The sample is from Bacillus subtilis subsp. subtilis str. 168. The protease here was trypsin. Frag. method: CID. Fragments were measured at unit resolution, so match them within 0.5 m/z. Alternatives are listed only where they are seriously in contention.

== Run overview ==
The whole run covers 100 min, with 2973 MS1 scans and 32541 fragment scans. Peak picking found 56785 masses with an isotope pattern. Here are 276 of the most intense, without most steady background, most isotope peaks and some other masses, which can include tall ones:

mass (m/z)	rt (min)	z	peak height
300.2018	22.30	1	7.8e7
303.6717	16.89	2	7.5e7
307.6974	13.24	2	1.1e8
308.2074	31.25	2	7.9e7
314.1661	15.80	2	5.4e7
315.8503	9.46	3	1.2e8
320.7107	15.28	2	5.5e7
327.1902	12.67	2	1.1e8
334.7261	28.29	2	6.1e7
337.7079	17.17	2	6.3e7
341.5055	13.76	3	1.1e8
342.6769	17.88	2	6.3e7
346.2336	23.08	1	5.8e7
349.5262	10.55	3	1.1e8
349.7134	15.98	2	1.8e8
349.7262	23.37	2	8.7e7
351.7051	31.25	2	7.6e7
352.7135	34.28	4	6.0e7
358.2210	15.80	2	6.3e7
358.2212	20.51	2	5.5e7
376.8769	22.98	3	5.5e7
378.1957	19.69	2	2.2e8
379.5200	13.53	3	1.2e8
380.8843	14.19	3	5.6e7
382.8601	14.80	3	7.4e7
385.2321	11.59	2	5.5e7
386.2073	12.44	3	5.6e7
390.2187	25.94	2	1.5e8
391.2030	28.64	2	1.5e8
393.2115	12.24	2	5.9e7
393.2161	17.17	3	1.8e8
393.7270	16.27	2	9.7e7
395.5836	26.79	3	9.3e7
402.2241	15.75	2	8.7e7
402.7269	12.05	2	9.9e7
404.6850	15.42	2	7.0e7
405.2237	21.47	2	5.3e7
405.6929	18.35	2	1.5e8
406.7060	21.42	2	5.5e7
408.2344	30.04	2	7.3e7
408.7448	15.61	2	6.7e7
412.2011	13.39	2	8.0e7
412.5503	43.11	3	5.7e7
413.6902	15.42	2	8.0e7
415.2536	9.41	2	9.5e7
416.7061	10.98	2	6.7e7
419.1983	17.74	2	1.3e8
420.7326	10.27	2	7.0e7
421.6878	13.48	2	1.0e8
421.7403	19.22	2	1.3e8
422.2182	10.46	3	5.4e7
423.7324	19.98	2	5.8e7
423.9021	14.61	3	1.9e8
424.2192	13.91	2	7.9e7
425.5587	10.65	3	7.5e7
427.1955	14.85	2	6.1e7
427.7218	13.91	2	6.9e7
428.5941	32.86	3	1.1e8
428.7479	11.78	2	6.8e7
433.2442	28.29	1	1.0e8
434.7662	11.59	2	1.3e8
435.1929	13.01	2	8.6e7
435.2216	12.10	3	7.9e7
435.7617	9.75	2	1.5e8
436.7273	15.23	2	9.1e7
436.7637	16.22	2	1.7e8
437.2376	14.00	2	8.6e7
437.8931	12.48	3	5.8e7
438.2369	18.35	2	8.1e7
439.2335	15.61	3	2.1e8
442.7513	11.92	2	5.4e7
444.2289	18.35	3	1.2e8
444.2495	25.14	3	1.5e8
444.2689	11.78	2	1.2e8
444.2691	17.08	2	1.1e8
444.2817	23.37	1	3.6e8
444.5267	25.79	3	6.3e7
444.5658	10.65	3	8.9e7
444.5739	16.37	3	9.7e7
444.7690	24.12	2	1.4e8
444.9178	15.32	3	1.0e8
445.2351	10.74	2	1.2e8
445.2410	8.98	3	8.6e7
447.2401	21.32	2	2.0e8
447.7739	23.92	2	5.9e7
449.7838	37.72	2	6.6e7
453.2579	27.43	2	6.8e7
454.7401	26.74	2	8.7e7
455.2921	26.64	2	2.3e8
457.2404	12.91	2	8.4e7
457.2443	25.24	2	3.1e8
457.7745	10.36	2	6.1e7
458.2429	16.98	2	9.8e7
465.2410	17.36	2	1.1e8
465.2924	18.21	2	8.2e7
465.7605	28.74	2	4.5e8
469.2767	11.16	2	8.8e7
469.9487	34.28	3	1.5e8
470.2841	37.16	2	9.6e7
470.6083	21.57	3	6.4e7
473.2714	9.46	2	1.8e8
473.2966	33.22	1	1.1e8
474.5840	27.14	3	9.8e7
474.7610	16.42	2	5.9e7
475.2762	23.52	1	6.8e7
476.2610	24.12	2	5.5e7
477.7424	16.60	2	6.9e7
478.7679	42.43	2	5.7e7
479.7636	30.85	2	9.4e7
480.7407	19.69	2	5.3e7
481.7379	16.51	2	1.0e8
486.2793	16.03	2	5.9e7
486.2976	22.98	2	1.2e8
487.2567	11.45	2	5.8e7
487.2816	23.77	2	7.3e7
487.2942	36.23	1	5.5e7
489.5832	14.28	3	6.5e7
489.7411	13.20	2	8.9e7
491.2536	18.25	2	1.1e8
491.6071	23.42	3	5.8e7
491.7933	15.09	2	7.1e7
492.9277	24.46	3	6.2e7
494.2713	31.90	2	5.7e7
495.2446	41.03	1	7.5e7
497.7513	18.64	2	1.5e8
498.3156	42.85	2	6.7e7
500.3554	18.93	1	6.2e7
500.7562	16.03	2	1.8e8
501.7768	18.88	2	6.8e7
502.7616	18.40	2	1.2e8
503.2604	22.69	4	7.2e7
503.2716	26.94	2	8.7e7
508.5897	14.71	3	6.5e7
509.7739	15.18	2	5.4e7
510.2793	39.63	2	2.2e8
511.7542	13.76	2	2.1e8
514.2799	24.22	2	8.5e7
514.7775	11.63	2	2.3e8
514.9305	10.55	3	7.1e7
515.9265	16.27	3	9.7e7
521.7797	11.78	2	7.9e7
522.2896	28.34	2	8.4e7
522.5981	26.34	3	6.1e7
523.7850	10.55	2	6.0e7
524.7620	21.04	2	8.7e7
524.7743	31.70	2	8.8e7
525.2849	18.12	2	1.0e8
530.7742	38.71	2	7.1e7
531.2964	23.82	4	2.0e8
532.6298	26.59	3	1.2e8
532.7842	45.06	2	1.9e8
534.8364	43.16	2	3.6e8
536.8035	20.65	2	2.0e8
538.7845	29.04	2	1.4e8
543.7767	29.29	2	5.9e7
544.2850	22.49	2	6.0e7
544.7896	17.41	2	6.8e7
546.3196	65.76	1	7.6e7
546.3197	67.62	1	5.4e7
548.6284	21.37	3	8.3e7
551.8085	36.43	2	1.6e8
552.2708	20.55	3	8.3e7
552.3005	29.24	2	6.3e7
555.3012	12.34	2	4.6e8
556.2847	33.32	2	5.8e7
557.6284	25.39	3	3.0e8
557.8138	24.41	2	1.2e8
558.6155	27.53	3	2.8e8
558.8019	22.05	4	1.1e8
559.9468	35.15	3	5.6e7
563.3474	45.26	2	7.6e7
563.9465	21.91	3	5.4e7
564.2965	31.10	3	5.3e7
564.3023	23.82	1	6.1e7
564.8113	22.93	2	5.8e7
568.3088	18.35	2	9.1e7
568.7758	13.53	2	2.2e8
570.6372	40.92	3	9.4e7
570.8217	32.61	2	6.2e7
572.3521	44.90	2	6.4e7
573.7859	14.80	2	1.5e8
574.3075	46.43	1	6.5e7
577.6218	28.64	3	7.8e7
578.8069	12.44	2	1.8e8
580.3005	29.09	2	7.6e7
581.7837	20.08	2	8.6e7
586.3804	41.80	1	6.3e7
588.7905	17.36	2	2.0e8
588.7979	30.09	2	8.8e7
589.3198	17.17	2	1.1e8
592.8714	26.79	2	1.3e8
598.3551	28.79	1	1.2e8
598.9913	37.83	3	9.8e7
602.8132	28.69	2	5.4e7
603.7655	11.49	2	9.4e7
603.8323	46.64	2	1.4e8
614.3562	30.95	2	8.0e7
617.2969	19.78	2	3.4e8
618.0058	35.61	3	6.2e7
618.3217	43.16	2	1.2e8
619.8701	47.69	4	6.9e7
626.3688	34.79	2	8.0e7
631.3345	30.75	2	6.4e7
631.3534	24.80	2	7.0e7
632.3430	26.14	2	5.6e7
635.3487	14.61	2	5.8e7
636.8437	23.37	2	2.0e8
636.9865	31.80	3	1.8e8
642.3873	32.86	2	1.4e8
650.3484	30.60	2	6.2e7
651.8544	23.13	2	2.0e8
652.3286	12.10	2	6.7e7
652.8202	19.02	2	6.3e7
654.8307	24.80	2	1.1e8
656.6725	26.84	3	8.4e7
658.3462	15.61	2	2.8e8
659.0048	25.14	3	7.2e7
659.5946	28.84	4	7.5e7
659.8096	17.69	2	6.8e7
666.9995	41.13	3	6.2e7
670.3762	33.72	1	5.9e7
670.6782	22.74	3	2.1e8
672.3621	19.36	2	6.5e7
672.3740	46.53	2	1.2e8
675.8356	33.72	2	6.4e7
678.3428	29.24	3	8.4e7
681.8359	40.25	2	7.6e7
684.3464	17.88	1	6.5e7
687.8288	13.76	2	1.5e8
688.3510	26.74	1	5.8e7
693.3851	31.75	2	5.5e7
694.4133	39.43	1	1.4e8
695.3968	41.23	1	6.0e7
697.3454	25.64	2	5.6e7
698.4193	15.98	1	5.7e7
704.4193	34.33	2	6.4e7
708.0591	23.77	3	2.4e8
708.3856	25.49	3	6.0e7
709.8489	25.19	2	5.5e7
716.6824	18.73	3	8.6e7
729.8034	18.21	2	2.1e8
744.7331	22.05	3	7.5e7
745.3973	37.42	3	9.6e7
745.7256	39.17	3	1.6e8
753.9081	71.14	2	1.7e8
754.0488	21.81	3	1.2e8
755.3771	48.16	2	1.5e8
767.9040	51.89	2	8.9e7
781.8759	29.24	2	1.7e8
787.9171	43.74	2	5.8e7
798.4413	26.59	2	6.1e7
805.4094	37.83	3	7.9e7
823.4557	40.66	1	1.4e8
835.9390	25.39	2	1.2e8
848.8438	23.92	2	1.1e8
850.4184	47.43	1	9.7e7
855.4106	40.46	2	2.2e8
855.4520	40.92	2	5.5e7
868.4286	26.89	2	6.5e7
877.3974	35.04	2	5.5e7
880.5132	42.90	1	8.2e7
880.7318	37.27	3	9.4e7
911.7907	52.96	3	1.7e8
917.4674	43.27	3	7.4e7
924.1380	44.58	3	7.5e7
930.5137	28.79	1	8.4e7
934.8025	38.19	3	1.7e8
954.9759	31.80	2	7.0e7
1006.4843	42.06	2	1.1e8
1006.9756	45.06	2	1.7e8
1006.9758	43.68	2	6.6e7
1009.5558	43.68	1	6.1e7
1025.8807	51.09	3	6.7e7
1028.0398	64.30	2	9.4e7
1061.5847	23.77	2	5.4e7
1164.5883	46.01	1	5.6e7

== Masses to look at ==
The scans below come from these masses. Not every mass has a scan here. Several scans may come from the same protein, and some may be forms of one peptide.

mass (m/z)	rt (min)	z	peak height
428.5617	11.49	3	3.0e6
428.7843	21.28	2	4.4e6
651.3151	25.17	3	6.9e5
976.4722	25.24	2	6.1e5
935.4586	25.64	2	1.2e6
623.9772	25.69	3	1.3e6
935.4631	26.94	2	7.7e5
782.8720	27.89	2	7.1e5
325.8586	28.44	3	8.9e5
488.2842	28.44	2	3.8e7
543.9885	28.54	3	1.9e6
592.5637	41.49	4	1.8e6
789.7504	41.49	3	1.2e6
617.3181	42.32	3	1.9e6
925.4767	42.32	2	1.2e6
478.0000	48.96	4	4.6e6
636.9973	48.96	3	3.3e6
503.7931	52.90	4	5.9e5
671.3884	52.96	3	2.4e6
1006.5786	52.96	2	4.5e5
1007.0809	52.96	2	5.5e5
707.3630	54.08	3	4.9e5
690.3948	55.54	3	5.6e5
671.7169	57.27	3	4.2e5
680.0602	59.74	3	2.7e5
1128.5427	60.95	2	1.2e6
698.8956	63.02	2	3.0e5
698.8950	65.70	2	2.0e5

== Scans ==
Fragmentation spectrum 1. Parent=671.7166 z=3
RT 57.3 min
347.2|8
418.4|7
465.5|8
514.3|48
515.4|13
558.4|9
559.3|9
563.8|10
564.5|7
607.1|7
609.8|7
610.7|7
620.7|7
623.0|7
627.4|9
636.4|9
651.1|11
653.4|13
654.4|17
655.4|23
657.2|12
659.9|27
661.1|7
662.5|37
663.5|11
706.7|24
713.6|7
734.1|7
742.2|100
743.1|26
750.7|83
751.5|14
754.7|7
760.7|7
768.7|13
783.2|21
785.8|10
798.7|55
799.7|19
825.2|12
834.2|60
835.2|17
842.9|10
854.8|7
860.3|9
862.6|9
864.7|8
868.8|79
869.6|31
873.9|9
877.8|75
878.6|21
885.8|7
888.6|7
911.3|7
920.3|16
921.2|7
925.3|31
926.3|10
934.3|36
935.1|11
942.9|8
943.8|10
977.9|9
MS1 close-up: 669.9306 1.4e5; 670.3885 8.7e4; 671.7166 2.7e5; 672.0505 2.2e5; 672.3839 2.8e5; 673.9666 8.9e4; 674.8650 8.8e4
Explained peaks: y3 +SLK at 347.2, y4 +A at 418.4, y14++ at 750.7, y16++ +LD at 864.7, b4 at 514.3, b9++ at 563.8, b10++ +L at 620.7, b12++ +TA at 706.7, b13++ +A at 742.2, b14++ +I at 798.7, b15++ +A at 834.2, b16++ +S at 877.8, b17++ +L at 934.3, y7-H2O at 655.4, b4 iso1 at 515.4
Candidate sequences: {"RELDVVREQ[+0.9840]LTAAIASLK": 0.90}
Protein: Uncharacterized protein YuaE (yuaE, O32078)

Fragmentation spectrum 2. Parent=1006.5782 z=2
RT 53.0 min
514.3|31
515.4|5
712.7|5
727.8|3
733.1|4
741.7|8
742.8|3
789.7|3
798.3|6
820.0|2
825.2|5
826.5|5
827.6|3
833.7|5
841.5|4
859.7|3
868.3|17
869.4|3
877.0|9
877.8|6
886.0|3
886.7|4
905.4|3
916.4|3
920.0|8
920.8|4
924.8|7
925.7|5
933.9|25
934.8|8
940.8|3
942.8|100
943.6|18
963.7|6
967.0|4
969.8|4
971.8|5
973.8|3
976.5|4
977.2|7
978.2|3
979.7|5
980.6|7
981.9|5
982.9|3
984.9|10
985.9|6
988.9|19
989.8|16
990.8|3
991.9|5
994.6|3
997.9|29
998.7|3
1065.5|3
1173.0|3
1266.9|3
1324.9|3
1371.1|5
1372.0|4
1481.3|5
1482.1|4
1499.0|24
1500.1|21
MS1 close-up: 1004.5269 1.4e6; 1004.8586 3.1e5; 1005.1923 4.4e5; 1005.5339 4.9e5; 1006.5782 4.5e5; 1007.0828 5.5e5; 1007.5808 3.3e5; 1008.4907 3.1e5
Explained peaks: y14 at 1499.0, b4 at 514.3, b6 +VV at 712.7, b16++ at 877.0, b17++ +L at 933.9, b8-H2O at 979.7, b8-NH3 at 980.6, a8 at 969.8, b7 or b16-H2O++ at 868.3, precursor-H2O++ at 997.9, b4 iso1 at 515.4, y14 iso1 at 1500.1
Candidate sequences: {"RELDVVREQLTAAIASLK": 0.99}
Protein: Uncharacterized protein YuaE (yuaE, O32078)

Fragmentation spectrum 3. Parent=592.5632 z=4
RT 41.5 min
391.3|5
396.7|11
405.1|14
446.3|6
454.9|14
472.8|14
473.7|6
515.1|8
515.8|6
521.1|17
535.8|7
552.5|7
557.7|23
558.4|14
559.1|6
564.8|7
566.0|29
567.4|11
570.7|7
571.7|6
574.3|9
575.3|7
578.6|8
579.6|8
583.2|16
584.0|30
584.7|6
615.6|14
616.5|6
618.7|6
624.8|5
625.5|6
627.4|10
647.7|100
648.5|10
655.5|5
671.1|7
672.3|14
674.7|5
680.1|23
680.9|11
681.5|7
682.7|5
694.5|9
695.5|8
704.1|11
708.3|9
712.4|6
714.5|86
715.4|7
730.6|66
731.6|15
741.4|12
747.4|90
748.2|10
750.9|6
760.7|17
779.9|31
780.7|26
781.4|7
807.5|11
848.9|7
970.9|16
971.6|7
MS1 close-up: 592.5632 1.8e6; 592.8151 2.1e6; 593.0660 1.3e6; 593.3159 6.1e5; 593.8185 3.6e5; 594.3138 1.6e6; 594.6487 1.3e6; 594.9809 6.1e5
Explained peaks: y6 at 694.5, y7 +I at 807.5, y8++ +H at 472.8, y10++ +GI at 557.7, y11++ +N[+0.9840] at 615.6, y12++ +E at 680.1, y13++ +T at 730.6, y14++ +V at 779.9, y17++ +PFH at 970.9, y17+++ at 647.7, y19+++ +TV at 714.5, y20+++ +V at 747.4, b6 at 672.3, b8++ +HV at 454.9, b11++ +TEN[+0.9840] at 627.4, b14+++ +GIH at 521.1
Candidate sequences: {"KVTVPFHVTEN[+0.9840]GIHIESIMSK": 0.95}
Protein: DNA-entry nuclease inhibitor (nin, P12669)

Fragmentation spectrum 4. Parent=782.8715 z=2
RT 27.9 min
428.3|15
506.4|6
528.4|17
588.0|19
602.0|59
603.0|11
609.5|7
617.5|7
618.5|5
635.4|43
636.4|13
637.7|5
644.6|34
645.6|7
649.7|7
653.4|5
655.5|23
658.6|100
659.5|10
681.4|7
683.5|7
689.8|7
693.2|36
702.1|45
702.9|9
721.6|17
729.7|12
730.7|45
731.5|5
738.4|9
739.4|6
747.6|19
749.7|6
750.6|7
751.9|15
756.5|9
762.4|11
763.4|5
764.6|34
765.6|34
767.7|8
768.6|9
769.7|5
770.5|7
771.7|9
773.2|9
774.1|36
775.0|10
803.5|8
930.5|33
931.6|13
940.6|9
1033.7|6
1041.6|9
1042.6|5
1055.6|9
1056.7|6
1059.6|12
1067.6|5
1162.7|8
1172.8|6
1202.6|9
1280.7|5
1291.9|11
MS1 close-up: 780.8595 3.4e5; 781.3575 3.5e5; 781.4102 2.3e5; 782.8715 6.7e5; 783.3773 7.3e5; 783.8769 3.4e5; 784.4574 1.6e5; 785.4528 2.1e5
Explained peaks: y7 at 762.4, y9 +PA at 930.5, y10 +E at 1059.6, y11 +L at 1172.8, y12++ +H at 655.5, y14++ +PS at 747.6, b5 at 506.4, b6 +E at 635.4, b8 +PA at 803.5, b9 +H at 940.6, b10 +D at 1055.6, b10++ at 528.4, b11 +F at 1202.6, b11++ at 602.0, b12++ +I at 658.6, b13++ +S at 702.1, b14++ +G at 730.7, y10-H2O at 1041.6, b6-H2O at 617.5, precursor-H2O++ at 774.1, b6 iso1 at 636.4, y7 iso1 at 763.4, y9 iso1 at 931.6, y10-H2O iso1 at 1042.6, b10 iso1 at 1056.7
Candidate sequences: {"APSHLEPAHDFISGS": 0.99}
Protein: Uncharacterized protein YuaE (yuaE, O32078)

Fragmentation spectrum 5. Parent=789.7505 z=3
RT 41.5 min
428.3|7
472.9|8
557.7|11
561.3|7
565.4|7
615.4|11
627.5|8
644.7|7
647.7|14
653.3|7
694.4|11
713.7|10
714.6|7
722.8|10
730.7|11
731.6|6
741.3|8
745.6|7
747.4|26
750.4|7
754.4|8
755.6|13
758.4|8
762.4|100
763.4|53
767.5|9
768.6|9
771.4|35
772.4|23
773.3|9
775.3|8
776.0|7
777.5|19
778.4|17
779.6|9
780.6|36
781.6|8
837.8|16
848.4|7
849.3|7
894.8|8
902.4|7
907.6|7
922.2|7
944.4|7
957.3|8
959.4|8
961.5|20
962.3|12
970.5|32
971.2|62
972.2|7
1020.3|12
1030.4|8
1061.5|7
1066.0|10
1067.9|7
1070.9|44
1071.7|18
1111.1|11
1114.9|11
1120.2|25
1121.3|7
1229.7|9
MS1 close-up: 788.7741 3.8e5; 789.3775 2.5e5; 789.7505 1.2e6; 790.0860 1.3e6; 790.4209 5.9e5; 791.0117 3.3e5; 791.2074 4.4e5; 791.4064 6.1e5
The same neutral mass as scan 3, at another charge and at about the same time. Recurring here: that scan's b11++, y6, y8++, y10++, y11++, y13++, y17++ and y20+++.
Explained peaks: y5 at 565.4, y6 +E at 694.4, y8 +HI at 944.4, y8++ at 472.9, y10++ +GI at 557.7, y11 +N[+0.9840] at 1229.7, y11++ at 615.4, y13++ +TE at 730.7, y15++ +HV at 848.4, y16++ +F at 922.2, y17++ +P at 970.5, y18++ +V at 1020.3, y19++ +T at 1070.9, y20++ +V at 1120.2, y20+++ at 747.4, b4 at 428.3, b11++ at 627.5, b15++ at 837.8, b19++ at 1067.9, b20++ or y20-H2O++ at 1111.1
Candidate sequences: {"KVTVPFHVTEN[+0.9840]GIHIESIMSK": 0.98}
Protein: DNA-entry nuclease inhibitor (nin, P12669)

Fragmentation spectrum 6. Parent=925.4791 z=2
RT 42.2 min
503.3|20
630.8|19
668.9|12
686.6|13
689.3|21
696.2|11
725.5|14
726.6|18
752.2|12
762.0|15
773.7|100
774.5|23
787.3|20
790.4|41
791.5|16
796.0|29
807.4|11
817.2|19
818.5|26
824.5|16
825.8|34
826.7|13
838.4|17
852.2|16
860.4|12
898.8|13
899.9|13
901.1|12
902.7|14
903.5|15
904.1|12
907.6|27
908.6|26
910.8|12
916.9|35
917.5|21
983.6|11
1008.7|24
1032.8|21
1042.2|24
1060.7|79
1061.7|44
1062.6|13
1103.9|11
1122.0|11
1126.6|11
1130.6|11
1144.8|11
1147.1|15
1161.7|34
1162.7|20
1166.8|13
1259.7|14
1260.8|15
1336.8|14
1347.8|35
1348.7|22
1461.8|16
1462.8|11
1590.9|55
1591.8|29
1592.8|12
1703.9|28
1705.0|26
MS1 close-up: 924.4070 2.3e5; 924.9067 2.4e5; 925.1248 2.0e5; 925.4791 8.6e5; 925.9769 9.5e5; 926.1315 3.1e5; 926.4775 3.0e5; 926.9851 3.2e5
Explained peaks: y4 at 503.3, y5 +W at 689.3, y6 +T at 790.4, y10 at 1259.7, y12++ +NE at 752.2, y13++ +F at 825.8, b7 at 818.5, b9 +LE at 1060.7, b10 +T at 1161.7, b11 +W at 1347.8, b12 +N at 1461.8, b13 +E at 1590.9, b14 +L at 1703.9, precursor-H2O++ at 916.9, y6 iso1 at 791.5, b9 iso1 at 1061.7, b10 iso1 at 1162.7, b11 iso1 at 1348.7, b12 iso1 at 1462.8, b13 iso1 at 1591.8, b14 iso1 at 1705.0
Candidate sequences: {"SIFNEARLETWNELK": 0.99}
Protein: Uncharacterized protein YuaE (yuaE, O32078)

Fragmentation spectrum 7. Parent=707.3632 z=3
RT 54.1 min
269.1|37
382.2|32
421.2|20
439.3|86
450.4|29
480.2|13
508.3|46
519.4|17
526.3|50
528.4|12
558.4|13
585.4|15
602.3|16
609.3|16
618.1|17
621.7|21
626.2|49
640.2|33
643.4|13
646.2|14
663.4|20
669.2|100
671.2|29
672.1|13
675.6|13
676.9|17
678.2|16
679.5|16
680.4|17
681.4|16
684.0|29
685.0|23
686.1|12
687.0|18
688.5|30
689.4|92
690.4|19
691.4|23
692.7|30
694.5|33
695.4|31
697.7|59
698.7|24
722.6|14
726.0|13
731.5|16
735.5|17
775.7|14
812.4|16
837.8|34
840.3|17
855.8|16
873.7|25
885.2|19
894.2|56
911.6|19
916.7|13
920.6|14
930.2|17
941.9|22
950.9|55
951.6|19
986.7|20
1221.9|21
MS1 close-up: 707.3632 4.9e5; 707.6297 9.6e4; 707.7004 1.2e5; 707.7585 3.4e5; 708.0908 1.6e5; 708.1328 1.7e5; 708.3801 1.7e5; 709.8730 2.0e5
Explained peaks: y3 +YEK at 439.3, y4 +S at 526.3, y5 +N at 640.2, y7 +TV at 840.3, y14++ at 837.8, y15++ +L at 894.2, y16++ +I at 950.9, y3-H2O or y7++ at 421.2, b6-NH3 or b13-H2O++ at 731.5
Candidate sequences: {"AFILFRLN[+0.9840]SSETVNSYEK as its M+1 isotope": 0.80, "AFILFRLNSSETVN[+0.9840]SYEK as its M+1 isotope": 0.10}
Protein: DNA-entry nuclease inhibitor (nin, P12669)

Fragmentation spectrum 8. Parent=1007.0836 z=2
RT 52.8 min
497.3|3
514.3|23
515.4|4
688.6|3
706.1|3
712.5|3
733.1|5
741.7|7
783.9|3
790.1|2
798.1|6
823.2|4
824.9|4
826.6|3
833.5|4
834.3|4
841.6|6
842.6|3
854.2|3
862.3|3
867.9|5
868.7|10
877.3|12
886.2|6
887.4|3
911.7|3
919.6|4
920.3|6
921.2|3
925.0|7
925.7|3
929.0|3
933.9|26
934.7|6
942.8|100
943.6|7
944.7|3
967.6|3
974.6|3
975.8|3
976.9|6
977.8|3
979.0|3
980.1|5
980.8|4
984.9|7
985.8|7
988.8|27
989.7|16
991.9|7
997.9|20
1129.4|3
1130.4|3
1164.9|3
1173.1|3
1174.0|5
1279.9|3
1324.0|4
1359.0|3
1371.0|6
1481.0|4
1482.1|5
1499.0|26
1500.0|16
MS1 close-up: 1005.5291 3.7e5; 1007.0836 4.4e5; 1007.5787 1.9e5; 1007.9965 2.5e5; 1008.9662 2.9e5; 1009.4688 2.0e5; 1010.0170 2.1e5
Explained peaks: y14 at 1499.0, b4 at 514.3, b6 +VV at 712.5, b7 +R at 868.7, b16++ at 877.3, b17++ +L at 933.9, y14-H2O at 1481.0, b4-NH3 at 497.3, b4 iso1 at 515.4, y14 iso1 at 1500.0
Candidate sequences: {"RELDVVREQLTAAIASLK as its M+1 isotope": 0.98}
Protein: Uncharacterized protein YuaE (yuaE, O32078)

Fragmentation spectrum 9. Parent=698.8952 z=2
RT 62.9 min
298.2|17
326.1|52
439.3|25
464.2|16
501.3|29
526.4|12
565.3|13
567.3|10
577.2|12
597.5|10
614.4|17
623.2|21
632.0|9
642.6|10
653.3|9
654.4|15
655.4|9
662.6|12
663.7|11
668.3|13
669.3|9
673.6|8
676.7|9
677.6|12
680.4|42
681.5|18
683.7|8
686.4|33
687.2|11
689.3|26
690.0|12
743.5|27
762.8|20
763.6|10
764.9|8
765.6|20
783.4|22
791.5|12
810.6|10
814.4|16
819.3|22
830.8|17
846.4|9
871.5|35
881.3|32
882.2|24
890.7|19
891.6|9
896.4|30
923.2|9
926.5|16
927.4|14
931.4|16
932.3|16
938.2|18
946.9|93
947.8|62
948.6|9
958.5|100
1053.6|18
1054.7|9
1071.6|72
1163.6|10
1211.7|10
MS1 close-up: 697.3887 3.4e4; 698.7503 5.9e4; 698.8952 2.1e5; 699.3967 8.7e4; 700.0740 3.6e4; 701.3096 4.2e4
Explained peaks: y5 at 501.3, y6 +L at 614.4, y7 +E at 743.5, y8 +A at 814.4, y9 +G at 871.5, y10 +S at 958.5, y11 +I at 1071.6, b2 +[+26.0157]-IW at 326.1, b3 +I at 439.3, b4 +S at 526.4, b6 +GA at 654.4, b7 +E at 783.4, b8 +L at 896.4, b11 +PAV at 1163.6, b5-H2O at 565.3, a2 at 298.2, precursor-H2O++ at 690.0
Candidate sequences: {"[+26.0157]-IWISGAELPAVSK": 0.65}
Protein: Uncharacterized protein YjqA (yjqA, O34593), if the peptide is right

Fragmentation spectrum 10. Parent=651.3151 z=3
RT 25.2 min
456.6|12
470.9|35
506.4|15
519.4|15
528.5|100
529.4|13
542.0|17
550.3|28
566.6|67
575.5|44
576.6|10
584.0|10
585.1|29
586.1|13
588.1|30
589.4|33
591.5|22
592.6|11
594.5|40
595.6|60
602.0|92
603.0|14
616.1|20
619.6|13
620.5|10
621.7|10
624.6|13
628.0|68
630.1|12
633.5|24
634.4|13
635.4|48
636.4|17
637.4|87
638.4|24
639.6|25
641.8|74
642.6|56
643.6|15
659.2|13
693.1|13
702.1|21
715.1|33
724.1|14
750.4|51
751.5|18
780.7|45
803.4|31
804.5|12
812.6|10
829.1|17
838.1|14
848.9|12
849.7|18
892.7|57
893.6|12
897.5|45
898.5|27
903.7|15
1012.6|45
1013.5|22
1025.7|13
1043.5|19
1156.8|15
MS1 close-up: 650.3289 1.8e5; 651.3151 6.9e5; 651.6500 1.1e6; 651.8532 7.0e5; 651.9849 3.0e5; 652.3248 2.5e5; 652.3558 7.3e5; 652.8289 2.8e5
Relative to scan 4, the neutral mass is about 387.20 Da heavier. Recurring here: that scan's b5, b6, b8, b10++, b11++ and b13++.
Explained peaks: y5 at 550.3, y6 +S at 637.4, y7 +I at 750.4, y8 +F at 897.5, y9 +D at 1012.6, y10++ +H at 575.5, y13++ +EPA at 724.1, y14++ +L at 780.7, y16++ +SH at 892.7, y16+++ at 595.6, y17+++ +P at 628.0, b5 at 506.4, b6 +E at 635.4, b8 +PA at 803.4, b9++ +H at 470.9, b10++ +D at 528.5, b11++ +F at 602.0, b13++ +IS at 702.1, b16++ +GSQ at 838.1, b17++ +M at 903.7, b10-H2O++ at 519.4, b16-H2O++ at 829.1, b6 iso1 at 636.4, y6 iso1 at 638.4, y7 iso1 at 751.5, b8 iso1 at 804.5, y8 iso1 at 898.5, y9 iso1 at 1013.5
Candidate sequences: {"APSHLEPAHDFISGSQMK": 0.99}
Protein: Uncharacterized protein YuaE (yuaE, O32078)

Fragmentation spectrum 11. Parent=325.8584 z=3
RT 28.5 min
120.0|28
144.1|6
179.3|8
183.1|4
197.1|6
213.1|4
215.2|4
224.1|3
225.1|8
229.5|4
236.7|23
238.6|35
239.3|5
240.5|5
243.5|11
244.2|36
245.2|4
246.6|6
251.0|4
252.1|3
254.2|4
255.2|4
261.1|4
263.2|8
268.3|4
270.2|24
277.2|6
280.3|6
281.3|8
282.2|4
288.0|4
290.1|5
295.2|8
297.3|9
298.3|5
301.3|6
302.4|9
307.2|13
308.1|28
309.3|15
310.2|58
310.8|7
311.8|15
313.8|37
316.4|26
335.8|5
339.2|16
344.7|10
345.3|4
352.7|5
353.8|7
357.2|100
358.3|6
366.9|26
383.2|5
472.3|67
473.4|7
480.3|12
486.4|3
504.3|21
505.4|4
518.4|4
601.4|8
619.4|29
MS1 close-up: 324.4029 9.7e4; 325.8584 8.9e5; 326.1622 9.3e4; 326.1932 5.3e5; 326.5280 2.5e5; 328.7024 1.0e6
Explained peaks: y2 +PK at 244.2, y4 +DL at 472.3, y4++ at 236.7, y6++ +SF at 353.8, b2 +RL at 270.2, b4 +SF at 504.3, b6++ +DL at 366.9, y6-H2O++ at 344.7, b3++ or y3++ at 179.3, y5++ or b5++ at 310.2, b3-H2O or y3-H2O at 339.2, y3 or b3 at 357.2, y5 or b5 at 619.4, immonium F at 120.0, y4 iso1 at 473.4, b4 iso1 at 505.4
Candidate sequences: {"RLSFDLPK": 0.90}
Protein: DNA-entry nuclease inhibitor (nin, P12669)

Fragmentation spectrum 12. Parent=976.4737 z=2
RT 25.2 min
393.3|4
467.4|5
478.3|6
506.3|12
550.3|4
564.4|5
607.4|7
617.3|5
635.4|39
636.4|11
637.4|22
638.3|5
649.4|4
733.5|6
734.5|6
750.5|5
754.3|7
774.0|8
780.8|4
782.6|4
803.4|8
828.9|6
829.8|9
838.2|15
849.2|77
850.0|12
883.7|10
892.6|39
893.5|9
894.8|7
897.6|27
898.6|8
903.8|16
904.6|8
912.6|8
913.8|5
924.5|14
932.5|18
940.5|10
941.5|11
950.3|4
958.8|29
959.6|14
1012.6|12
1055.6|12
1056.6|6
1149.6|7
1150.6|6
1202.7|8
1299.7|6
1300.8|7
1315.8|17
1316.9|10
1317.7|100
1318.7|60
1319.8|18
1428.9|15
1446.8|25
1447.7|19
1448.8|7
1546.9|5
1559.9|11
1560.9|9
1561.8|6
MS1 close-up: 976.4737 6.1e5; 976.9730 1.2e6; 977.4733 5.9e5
The same neutral mass as scan 10, in a different charge state and at about the same time. Shared peaks include that scan's b16++, b17++, y5, y6, y7, y8, y9 and y16++.
Explained peaks: y5 at 550.3, y6 +S at 637.4, y7 +I at 750.5, y8 +F at 897.6, y9 +D at 1012.6, y10 +H at 1149.6, y12 +PA at 1317.7, y13 +E at 1446.8, y14 +L at 1559.9, y15++ +H at 849.2, y16++ +S at 892.6, b4 at 393.3, b5 +L at 506.3, b6 +E at 635.4, b8 +PA at 803.4, b9 +H at 940.5, b10 +D at 1055.6, b12 +FI at 1315.8, b15 +SGS at 1546.9, b15++ at 774.0, b16++ +Q at 838.2, b17++ +M at 903.8, y7-NH3 at 733.5, y12-H2O at 1299.7, y12-NH3 at 1300.8, y16-H2O++ at 883.7, b6-H2O at 617.3, a5 at 478.3, a6 at 607.4, a9 at 912.6, b6 iso1 at 636.4, y6 iso1 at 638.3, y8 iso1 at 898.6, b10 iso1 at 1056.6, y10 iso1 at 1150.6, b12 iso1 at 1316.9, y12 iso1 at 1318.7, y13 iso1 at 1447.7, y14 iso1 at 1560.9
Candidate sequences: {"APSHLEPAHDFISGSQMK": 0.99}
Protein: Uncharacterized protein YuaE (yuaE, O32078)

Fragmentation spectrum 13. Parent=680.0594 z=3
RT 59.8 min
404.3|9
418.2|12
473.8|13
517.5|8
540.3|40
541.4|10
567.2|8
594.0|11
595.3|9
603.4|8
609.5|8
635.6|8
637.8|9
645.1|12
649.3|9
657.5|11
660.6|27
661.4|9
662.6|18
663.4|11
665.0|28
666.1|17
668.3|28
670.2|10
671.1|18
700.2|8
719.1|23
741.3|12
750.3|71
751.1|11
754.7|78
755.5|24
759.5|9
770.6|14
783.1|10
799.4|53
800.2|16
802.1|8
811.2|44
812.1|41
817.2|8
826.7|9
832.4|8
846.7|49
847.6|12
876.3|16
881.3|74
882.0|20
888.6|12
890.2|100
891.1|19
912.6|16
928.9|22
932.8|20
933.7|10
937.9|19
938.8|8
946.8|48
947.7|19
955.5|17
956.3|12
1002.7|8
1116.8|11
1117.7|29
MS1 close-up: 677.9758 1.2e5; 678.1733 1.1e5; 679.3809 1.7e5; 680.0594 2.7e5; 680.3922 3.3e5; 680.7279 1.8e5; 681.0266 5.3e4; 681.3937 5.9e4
Against scan 2, this peptide measures about 26.01 Da heavier. Moved by the same mass, divided by the ion's charge: that scan's b4 to 540.3, b16++ to 890.2, b17++ to 946.8.
Explained peaks: y4 at 418.2, y14++ at 750.3, y17++ +ELD at 928.9, b4 at 540.3, b12++ at 719.1, b13++ +A at 754.7, b14++ +I at 811.2, b15++ +A at 846.7, b16++ +S at 890.2, b17++ +L at 946.8, b9-H2O++ at 567.2, b4 iso1 at 541.4
Candidate sequences: {"[+26.0157]-RELDVVREQLTAAIASLK": 0.70}
Protein: Uncharacterized protein YuaE (yuaE, O32078), if the peptide is right

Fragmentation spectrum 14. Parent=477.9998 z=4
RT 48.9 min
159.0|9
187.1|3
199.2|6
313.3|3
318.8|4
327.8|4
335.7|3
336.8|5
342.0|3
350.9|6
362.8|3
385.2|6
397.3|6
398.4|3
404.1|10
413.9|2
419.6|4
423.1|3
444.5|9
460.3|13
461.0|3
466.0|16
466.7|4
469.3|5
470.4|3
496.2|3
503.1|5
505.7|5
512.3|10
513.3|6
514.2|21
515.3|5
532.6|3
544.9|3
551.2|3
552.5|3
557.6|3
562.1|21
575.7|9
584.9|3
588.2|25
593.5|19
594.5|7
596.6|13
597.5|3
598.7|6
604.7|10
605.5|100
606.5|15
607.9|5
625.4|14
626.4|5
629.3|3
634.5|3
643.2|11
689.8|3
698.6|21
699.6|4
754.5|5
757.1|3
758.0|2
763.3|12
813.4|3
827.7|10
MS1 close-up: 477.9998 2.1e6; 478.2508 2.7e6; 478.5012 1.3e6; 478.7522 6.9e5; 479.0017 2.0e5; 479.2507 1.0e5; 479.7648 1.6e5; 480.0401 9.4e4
Explained peaks: y3 +HLK at 397.3, y4 +D at 512.3, y5 +L at 625.4, y9++ at 562.1, y10++ +S at 605.5, y10+++ at 404.1, y11++ +W at 698.6, y11+++ at 466.0, y12++ +E at 763.3, y13++ +E at 827.7, y14+++ +A at 575.7, b4 at 385.2, b5 +E at 514.2, b10++ at 593.5, b11++ +V at 643.2, y10-H2O++ at 596.6, immonium W at 159.0, b5 iso1 at 515.3, y5 iso1 at 626.4
Candidate sequences: {"PSAEEWSIREVLDHLK": 0.99}
Protein: Uncharacterized protein YuaE (yuaE, O32078)

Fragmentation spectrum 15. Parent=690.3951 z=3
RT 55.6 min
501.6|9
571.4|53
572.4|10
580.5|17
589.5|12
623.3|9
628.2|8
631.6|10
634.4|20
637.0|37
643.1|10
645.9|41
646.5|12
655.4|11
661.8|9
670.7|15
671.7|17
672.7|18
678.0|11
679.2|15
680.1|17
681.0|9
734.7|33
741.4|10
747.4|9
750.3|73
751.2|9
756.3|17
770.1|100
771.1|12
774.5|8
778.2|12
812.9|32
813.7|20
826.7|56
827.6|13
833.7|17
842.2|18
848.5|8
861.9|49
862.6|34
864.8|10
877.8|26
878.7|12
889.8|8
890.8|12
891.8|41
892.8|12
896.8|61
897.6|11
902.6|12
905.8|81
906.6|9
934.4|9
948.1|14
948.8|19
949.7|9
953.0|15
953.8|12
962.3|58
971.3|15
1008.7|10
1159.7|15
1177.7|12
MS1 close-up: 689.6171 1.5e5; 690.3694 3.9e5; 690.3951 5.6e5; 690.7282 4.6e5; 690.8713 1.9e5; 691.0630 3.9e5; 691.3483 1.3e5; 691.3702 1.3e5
Explained peaks: y8 at 774.5, y14++ at 750.3, b4 at 571.4, b12++ at 734.7, b13++ +A at 770.1, b14++ +I at 826.7, b15++ +A at 861.9, b16++ +S at 905.8, b17++ +L at 962.3, y7-H2O at 655.4, b4 iso1 at 572.4
Candidate sequences: {"RELD[+57.0215]VVREQLTAAIASLK": 0.25, "[+57.0215]-RELDVVREQLTAAIASLK": 0.20, "RE[+57.0215]LDVVREQLTAAIASLK": 0.20}
The peaks do not settle the modification site.
Protein: Uncharacterized protein YuaE (yuaE, O32078), if the peptide is right

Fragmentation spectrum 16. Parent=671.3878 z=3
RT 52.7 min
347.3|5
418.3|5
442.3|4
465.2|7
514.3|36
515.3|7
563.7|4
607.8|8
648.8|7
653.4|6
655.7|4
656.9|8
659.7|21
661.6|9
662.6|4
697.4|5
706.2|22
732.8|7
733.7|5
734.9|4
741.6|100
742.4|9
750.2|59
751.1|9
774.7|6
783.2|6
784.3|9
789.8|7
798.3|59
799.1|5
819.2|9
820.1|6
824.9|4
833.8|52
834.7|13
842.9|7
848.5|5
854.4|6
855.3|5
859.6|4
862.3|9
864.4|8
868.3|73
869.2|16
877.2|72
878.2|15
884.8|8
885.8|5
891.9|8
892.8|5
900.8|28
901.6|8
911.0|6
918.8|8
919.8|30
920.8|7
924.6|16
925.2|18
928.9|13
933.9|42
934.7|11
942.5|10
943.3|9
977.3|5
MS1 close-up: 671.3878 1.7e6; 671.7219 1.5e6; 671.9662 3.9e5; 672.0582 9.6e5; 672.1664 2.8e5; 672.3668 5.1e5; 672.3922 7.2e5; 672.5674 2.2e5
The same neutral mass as scan 2, in a different charge state and at about the same time. The peaks in common include scan 2's b4, b16++ and b17++.
Explained peaks: y3 +SLK at 347.3, y4 +A at 418.3, y14++ at 750.2, y17++ +ELD at 928.9, b4 at 514.3, b12++ at 706.2, b13++ +A at 741.6, b14++ +I at 798.3, b15++ +A at 833.8, b16++ +S at 877.2, b17++ +L at 933.9, b11-H2O++ at 661.6, b17-H2O++ at 924.6, b7 or b16-H2O++ at 868.3, b4 iso1 at 515.3
Candidate sequences: {"RELDVVREQLTAAIASLK": 0.99}
Protein: Uncharacterized protein YuaE (yuaE, O32078)

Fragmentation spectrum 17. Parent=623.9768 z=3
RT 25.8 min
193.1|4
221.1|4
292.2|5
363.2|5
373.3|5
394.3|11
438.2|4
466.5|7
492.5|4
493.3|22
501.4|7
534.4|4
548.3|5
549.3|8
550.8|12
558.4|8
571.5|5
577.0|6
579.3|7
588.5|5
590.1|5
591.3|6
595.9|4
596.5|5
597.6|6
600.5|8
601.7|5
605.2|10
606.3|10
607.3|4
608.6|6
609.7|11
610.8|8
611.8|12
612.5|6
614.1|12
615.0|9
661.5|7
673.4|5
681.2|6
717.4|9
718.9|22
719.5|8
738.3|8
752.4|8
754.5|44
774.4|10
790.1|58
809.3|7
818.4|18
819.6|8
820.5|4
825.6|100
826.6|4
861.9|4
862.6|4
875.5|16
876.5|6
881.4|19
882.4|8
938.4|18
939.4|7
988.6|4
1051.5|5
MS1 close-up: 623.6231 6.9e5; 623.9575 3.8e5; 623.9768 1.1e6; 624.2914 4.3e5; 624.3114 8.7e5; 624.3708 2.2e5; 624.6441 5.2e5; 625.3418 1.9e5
Explained peaks: y6 at 717.4, y10++ at 597.6, y12++ +GA at 661.5, y13++ +D at 718.9, y14++ +A at 754.5, y15++ +A at 790.1, y16++ +A at 825.6, y16+++ at 550.8, y17+++ +Y at 605.2, b2 +GY at 221.1, b3 +A at 292.2, b4 +A at 363.2, b6 +AD at 549.3, b7 +G at 606.3, b17++ at 862.6, a2 at 193.1, b7 iso1 at 607.3
Candidate sequences: {"GYAAADGAISFEAQRNTK": 0.99}
Protein: DNA-entry nuclease inhibitor (nin, P12669)

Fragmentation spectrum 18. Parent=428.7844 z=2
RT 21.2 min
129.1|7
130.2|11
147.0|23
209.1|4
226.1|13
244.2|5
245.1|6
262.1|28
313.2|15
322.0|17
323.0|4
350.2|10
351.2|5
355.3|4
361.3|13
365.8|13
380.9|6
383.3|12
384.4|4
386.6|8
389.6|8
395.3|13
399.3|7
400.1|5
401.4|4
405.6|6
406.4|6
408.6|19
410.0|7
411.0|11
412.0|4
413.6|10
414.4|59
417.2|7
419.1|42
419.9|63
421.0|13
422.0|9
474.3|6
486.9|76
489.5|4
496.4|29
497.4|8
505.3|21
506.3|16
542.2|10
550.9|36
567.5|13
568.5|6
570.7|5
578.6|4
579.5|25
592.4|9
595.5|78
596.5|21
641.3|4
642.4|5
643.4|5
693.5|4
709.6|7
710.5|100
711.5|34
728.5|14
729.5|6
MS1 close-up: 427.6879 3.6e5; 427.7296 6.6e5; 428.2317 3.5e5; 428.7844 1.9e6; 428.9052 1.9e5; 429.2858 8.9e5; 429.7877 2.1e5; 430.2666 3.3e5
Explained peaks: y1 +K at 147.0, y2 +D at 262.1, y3 +V at 361.3, y4 +L at 474.3, b3 +RLI at 383.3, b4 +L at 496.4, b5 +V at 595.5, b6 +D at 710.5, y1-NH3 at 130.2, y2-H2O at 244.2, y2-NH3 at 245.1, b6-NH3 at 693.5, a3 at 355.3, a5 at 567.5, precursor-H2O++ at 419.9, b3 iso1 at 384.4, b4 iso1 at 497.4, b5 iso1 at 596.5, b6 iso1 at 711.5
Candidate sequences: {"RLILVDK": 0.95}
Protein: Uncharacterized protein YjqA (yjqA, O34593) (or a close relative)

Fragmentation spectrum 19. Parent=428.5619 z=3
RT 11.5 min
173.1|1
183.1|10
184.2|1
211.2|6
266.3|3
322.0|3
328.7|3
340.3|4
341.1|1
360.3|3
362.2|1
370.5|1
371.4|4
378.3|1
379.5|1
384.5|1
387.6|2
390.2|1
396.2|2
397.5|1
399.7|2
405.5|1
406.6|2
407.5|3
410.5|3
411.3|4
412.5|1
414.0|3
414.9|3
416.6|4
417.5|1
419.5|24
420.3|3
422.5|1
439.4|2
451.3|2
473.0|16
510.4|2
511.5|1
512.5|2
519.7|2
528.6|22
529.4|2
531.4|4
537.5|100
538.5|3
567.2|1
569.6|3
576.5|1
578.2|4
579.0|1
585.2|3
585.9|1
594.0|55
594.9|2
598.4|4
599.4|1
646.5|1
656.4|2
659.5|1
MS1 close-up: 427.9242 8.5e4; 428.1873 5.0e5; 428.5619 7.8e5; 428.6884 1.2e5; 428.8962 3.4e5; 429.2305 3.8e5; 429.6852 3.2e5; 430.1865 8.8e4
Explained peaks: y4 at 531.4, y8++ at 473.0, y9++ +E at 537.5, y10++ +L at 594.0, b2 +PL at 211.2, b3 +E at 340.3, b10++ at 569.6, y9-H2O++ at 528.6, a2 at 183.1
Candidate sequences: {"PLEVAQDRNNK": 0.99}
Protein: Uncharacterized protein YuaE (yuaE, O32078)

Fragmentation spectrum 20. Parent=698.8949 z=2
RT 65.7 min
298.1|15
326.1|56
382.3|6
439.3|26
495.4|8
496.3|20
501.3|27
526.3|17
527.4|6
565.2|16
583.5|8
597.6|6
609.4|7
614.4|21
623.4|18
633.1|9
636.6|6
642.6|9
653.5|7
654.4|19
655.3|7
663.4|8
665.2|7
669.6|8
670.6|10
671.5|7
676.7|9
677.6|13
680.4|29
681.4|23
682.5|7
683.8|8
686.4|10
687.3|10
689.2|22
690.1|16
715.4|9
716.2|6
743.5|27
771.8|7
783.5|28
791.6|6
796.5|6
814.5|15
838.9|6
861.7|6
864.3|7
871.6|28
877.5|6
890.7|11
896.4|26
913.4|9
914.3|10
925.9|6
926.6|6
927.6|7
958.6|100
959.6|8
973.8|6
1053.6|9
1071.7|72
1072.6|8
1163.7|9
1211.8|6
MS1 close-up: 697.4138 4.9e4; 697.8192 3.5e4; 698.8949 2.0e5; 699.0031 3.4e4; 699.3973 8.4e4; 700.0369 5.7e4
Explained peaks: y5 at 501.3, y6 +L at 614.4, y7 +E at 743.5, y8 +A at 814.5, y9 +G at 871.6, y10 +S at 958.6, y11 +I at 1071.7, b2 +[+26.0157]-IW at 326.1, b3 +I at 439.3, b4 +S at 526.3, b5 +G at 583.5, b6 +A at 654.4, b7 +E at 783.5, b8 +L at 896.4, b11 +PAV at 1163.7, y8-H2O at 796.5, y11-H2O at 1053.6, a2 at 298.1, b4 iso1 at 527.4, b6 iso1 at 655.3, y10 iso1 at 959.6, y11 iso1 at 1072.6
Candidate sequences: {"[+26.0157]-IWISGAELPAVSK": 0.85}
Protein: Uncharacterized protein YjqA (yjqA, O34593)

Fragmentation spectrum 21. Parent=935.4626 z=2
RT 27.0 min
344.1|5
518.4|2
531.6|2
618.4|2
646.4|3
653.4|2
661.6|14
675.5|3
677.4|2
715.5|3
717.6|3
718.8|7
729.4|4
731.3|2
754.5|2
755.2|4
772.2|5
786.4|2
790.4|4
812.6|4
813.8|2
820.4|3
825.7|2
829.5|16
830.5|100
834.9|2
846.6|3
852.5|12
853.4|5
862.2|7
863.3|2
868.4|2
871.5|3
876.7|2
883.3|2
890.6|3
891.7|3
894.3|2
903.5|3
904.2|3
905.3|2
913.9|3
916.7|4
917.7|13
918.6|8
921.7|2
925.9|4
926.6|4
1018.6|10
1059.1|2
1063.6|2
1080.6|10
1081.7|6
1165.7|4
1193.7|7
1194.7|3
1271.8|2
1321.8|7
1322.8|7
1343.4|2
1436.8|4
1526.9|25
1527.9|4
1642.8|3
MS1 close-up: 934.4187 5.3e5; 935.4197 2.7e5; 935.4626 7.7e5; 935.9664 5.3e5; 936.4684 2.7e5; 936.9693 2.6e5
Same neutral mass as scan 17, in a different charge state. Recurring here: that scan's y6, y12++ and y14++.
Explained peaks: y4 at 518.4, y5 +Q at 646.4, y6 +A at 717.6, y7 +E at 846.6, y9 +SF at 1080.6, y10 +I at 1193.7, y12 +GA at 1321.8, y12++ at 661.6, y13 +D at 1436.8, y14++ +A at 754.5, b8 at 677.4, b9 +I at 790.4, y7-NH3 at 829.5, y9-NH3 at 1063.6, precursor-H2O++ at 926.6, y9 iso1 at 1081.7, y10 iso1 at 1194.7, y12 iso1 at 1322.8
Candidate sequences: {"GYAAADGAISFEAQRNTK": 0.90}
Protein: DNA-entry nuclease inhibitor (nin, P12669)

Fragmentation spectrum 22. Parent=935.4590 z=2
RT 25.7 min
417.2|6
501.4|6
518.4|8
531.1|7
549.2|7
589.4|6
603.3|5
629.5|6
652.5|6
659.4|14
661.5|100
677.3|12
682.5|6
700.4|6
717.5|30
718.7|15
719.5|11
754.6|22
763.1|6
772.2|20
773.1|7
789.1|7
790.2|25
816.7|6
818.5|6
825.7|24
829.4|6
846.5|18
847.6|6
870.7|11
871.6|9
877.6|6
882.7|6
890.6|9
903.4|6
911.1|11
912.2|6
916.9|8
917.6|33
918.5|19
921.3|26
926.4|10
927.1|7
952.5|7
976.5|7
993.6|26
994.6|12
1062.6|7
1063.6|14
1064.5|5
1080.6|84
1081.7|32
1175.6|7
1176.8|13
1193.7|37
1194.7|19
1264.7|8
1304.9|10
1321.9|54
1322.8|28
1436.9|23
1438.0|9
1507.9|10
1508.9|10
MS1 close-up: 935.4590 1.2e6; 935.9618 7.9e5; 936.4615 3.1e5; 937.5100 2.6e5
Same neutral mass as scan 17, at another charge and at about the same time. Recurring here: scan 17's b6, y6, y12++, y14++, y15++ and y16++.
Explained peaks: y4 at 518.4, y6 +AQ at 717.5, y7 +E at 846.5, y8 +F at 993.6, y9 +S at 1080.6, y10 +I at 1193.7, y11 +A at 1264.7, y12 +G at 1321.9, y12++ at 661.5, y13 +D at 1436.9, y14 +A at 1507.9, y14++ at 754.6, y15++ +A at 790.2, y16++ +A at 825.7, b6 at 549.2, b8 +GA at 677.3, b10 +IS at 877.6, b15 at 1508.9, y4-NH3 at 501.4, y5-NH3 at 629.5, y6-NH3 at 700.4, y7-NH3 at 829.4, y8-NH3 at 976.5, y9-H2O at 1062.6, y9-NH3 at 1063.6, y10-NH3 at 1176.8, y12-H2O++ at 652.5, b5-NH3 at 417.2, b6-H2O at 531.1, b8-H2O at 659.4, precursor-H2O++ at 926.4, y7 iso1 at 847.6, y8 iso1 at 994.6, y9-NH3 iso1 at 1064.5, y9 iso1 at 1081.7, y10 iso1 at 1194.7, y12 iso1 at 1322.8, y13 iso1 at 1438.0
Candidate sequences: {"GYAAADGAISFEAQRNTK": 0.99}
Protein: DNA-entry nuclease inhibitor (nin, P12669)

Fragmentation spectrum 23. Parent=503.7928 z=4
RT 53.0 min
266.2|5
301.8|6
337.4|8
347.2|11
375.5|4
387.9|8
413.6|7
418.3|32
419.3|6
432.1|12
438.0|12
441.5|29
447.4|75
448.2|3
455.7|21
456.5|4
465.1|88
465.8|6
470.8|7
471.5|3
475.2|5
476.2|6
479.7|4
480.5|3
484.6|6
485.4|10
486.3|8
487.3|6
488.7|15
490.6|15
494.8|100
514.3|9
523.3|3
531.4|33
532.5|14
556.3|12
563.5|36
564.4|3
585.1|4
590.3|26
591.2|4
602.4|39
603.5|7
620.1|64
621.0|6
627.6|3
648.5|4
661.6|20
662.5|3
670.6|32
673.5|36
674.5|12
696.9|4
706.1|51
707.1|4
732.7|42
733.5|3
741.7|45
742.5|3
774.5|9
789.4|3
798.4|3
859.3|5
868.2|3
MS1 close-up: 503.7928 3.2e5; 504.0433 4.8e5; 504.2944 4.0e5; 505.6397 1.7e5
The same neutral mass as scan 16, at another charge and at about the same time. Recurring here: scan 16's b4, b12++, b13++, y3 and y4.
Explained peaks: y3 +SLK at 347.2, y4 +A at 418.3, y5 +I at 531.4, y5++ at 266.2, y6 +A at 602.4, y7 +A at 673.5, y7++ at 337.4, y8 +T at 774.5, y8++ at 387.9, b4 at 514.3, b9++ at 563.5, b10++ +L at 620.1, b11++ +T at 670.6, b11+++ at 447.4, b12++ +A at 706.1, b13++ +A at 741.7, b13+++ at 494.8, b15+++ +IA at 556.3, y4 iso1 at 419.3, y5 iso1 at 532.5, y6 iso1 at 603.5, y7 iso1 at 674.5
Candidate sequences: {"RELDVVREQLTAAIASLK": 0.99}
Protein: Uncharacterized protein YuaE (yuaE, O32078)

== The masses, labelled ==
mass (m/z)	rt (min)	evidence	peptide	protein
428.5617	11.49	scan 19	PLEVAQDRNNK	yuaE
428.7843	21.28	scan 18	RLILVDK	yjqA (or a close relative)
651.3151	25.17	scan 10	APSHLEPAHDFISGSQMK	yuaE
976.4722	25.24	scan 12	APSHLEPAHDFISGSQMK	yuaE
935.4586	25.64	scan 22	GYAAADGAISFEAQRNTK	nin
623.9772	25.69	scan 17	GYAAADGAISFEAQRNTK	nin
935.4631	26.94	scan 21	GYAAADGAISFEAQRNTK	nin
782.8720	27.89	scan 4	APSHLEPAHDFISGS	yuaE
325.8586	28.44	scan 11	RLSFDLPK	nin
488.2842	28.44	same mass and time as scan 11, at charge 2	RLSFDLPK	nin
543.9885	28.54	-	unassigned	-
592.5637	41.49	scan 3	KVTVPFHVTEN[+0.9840]GIHIESIMSK	nin
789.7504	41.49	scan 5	KVTVPFHVTEN[+0.9840]GIHIESIMSK	nin
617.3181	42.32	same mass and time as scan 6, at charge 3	SIFNEARLETWNELK	yuaE
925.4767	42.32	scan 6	SIFNEARLETWNELK	yuaE
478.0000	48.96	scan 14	PSAEEWSIREVLDHLK	yuaE
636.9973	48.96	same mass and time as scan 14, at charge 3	PSAEEWSIREVLDHLK	yuaE
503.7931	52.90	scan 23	RELDVVREQLTAAIASLK	yuaE
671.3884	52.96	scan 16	RELDVVREQLTAAIASLK	yuaE
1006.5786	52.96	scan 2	RELDVVREQLTAAIASLK	yuaE
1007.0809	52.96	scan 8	RELDVVREQLTAAIASLK as its M+1 isotope	yuaE
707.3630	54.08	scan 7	AFILFRLN[+0.9840]SSETVNSYEK as its M+1 isotope (uncertain)	nin
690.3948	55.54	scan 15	RELD[+57.0215]VVREQLTAAIASLK (only a guess)	yuaE, if the peptide is right
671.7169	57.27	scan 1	RELDVVREQ[+0.9840]LTAAIASLK	yuaE
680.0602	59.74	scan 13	[+26.0157]-RELDVVREQLTAAIASLK (uncertain)	yuaE, if the peptide is right
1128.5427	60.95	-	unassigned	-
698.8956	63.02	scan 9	[+26.0157]-IWISGAELPAVSK (uncertain)	yjqA, if the peptide is right
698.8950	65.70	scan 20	[+26.0157]-IWISGAELPAVSK	yjqA

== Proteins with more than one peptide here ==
- Scans 1, 2, 4, 6, 8, 10, 12, 14, 16, 19 and 23: 6 peptides of Uncharacterized protein YuaE (yuaE, O32078). These scans cover residues 2-16, 27-42, 68-78 and 81-116 of its 162 residues. Scans 13 and 15 may belong here too.
- Scans 3, 5, 7, 11, 17, 21 and 22: 4 peptides of DNA-entry nuclease inhibitor (nin, P12669). These scans cover residues 39-103 of its 132 residues.
- Scans 18 and 20: 2 peptides of Uncharacterized protein YjqA (yjqA, O34593). These scans cover residues 50-56 and 93-105 of its 125 residues. 1 of the peptides could also come from a close relative. Scan 9 may belong here too.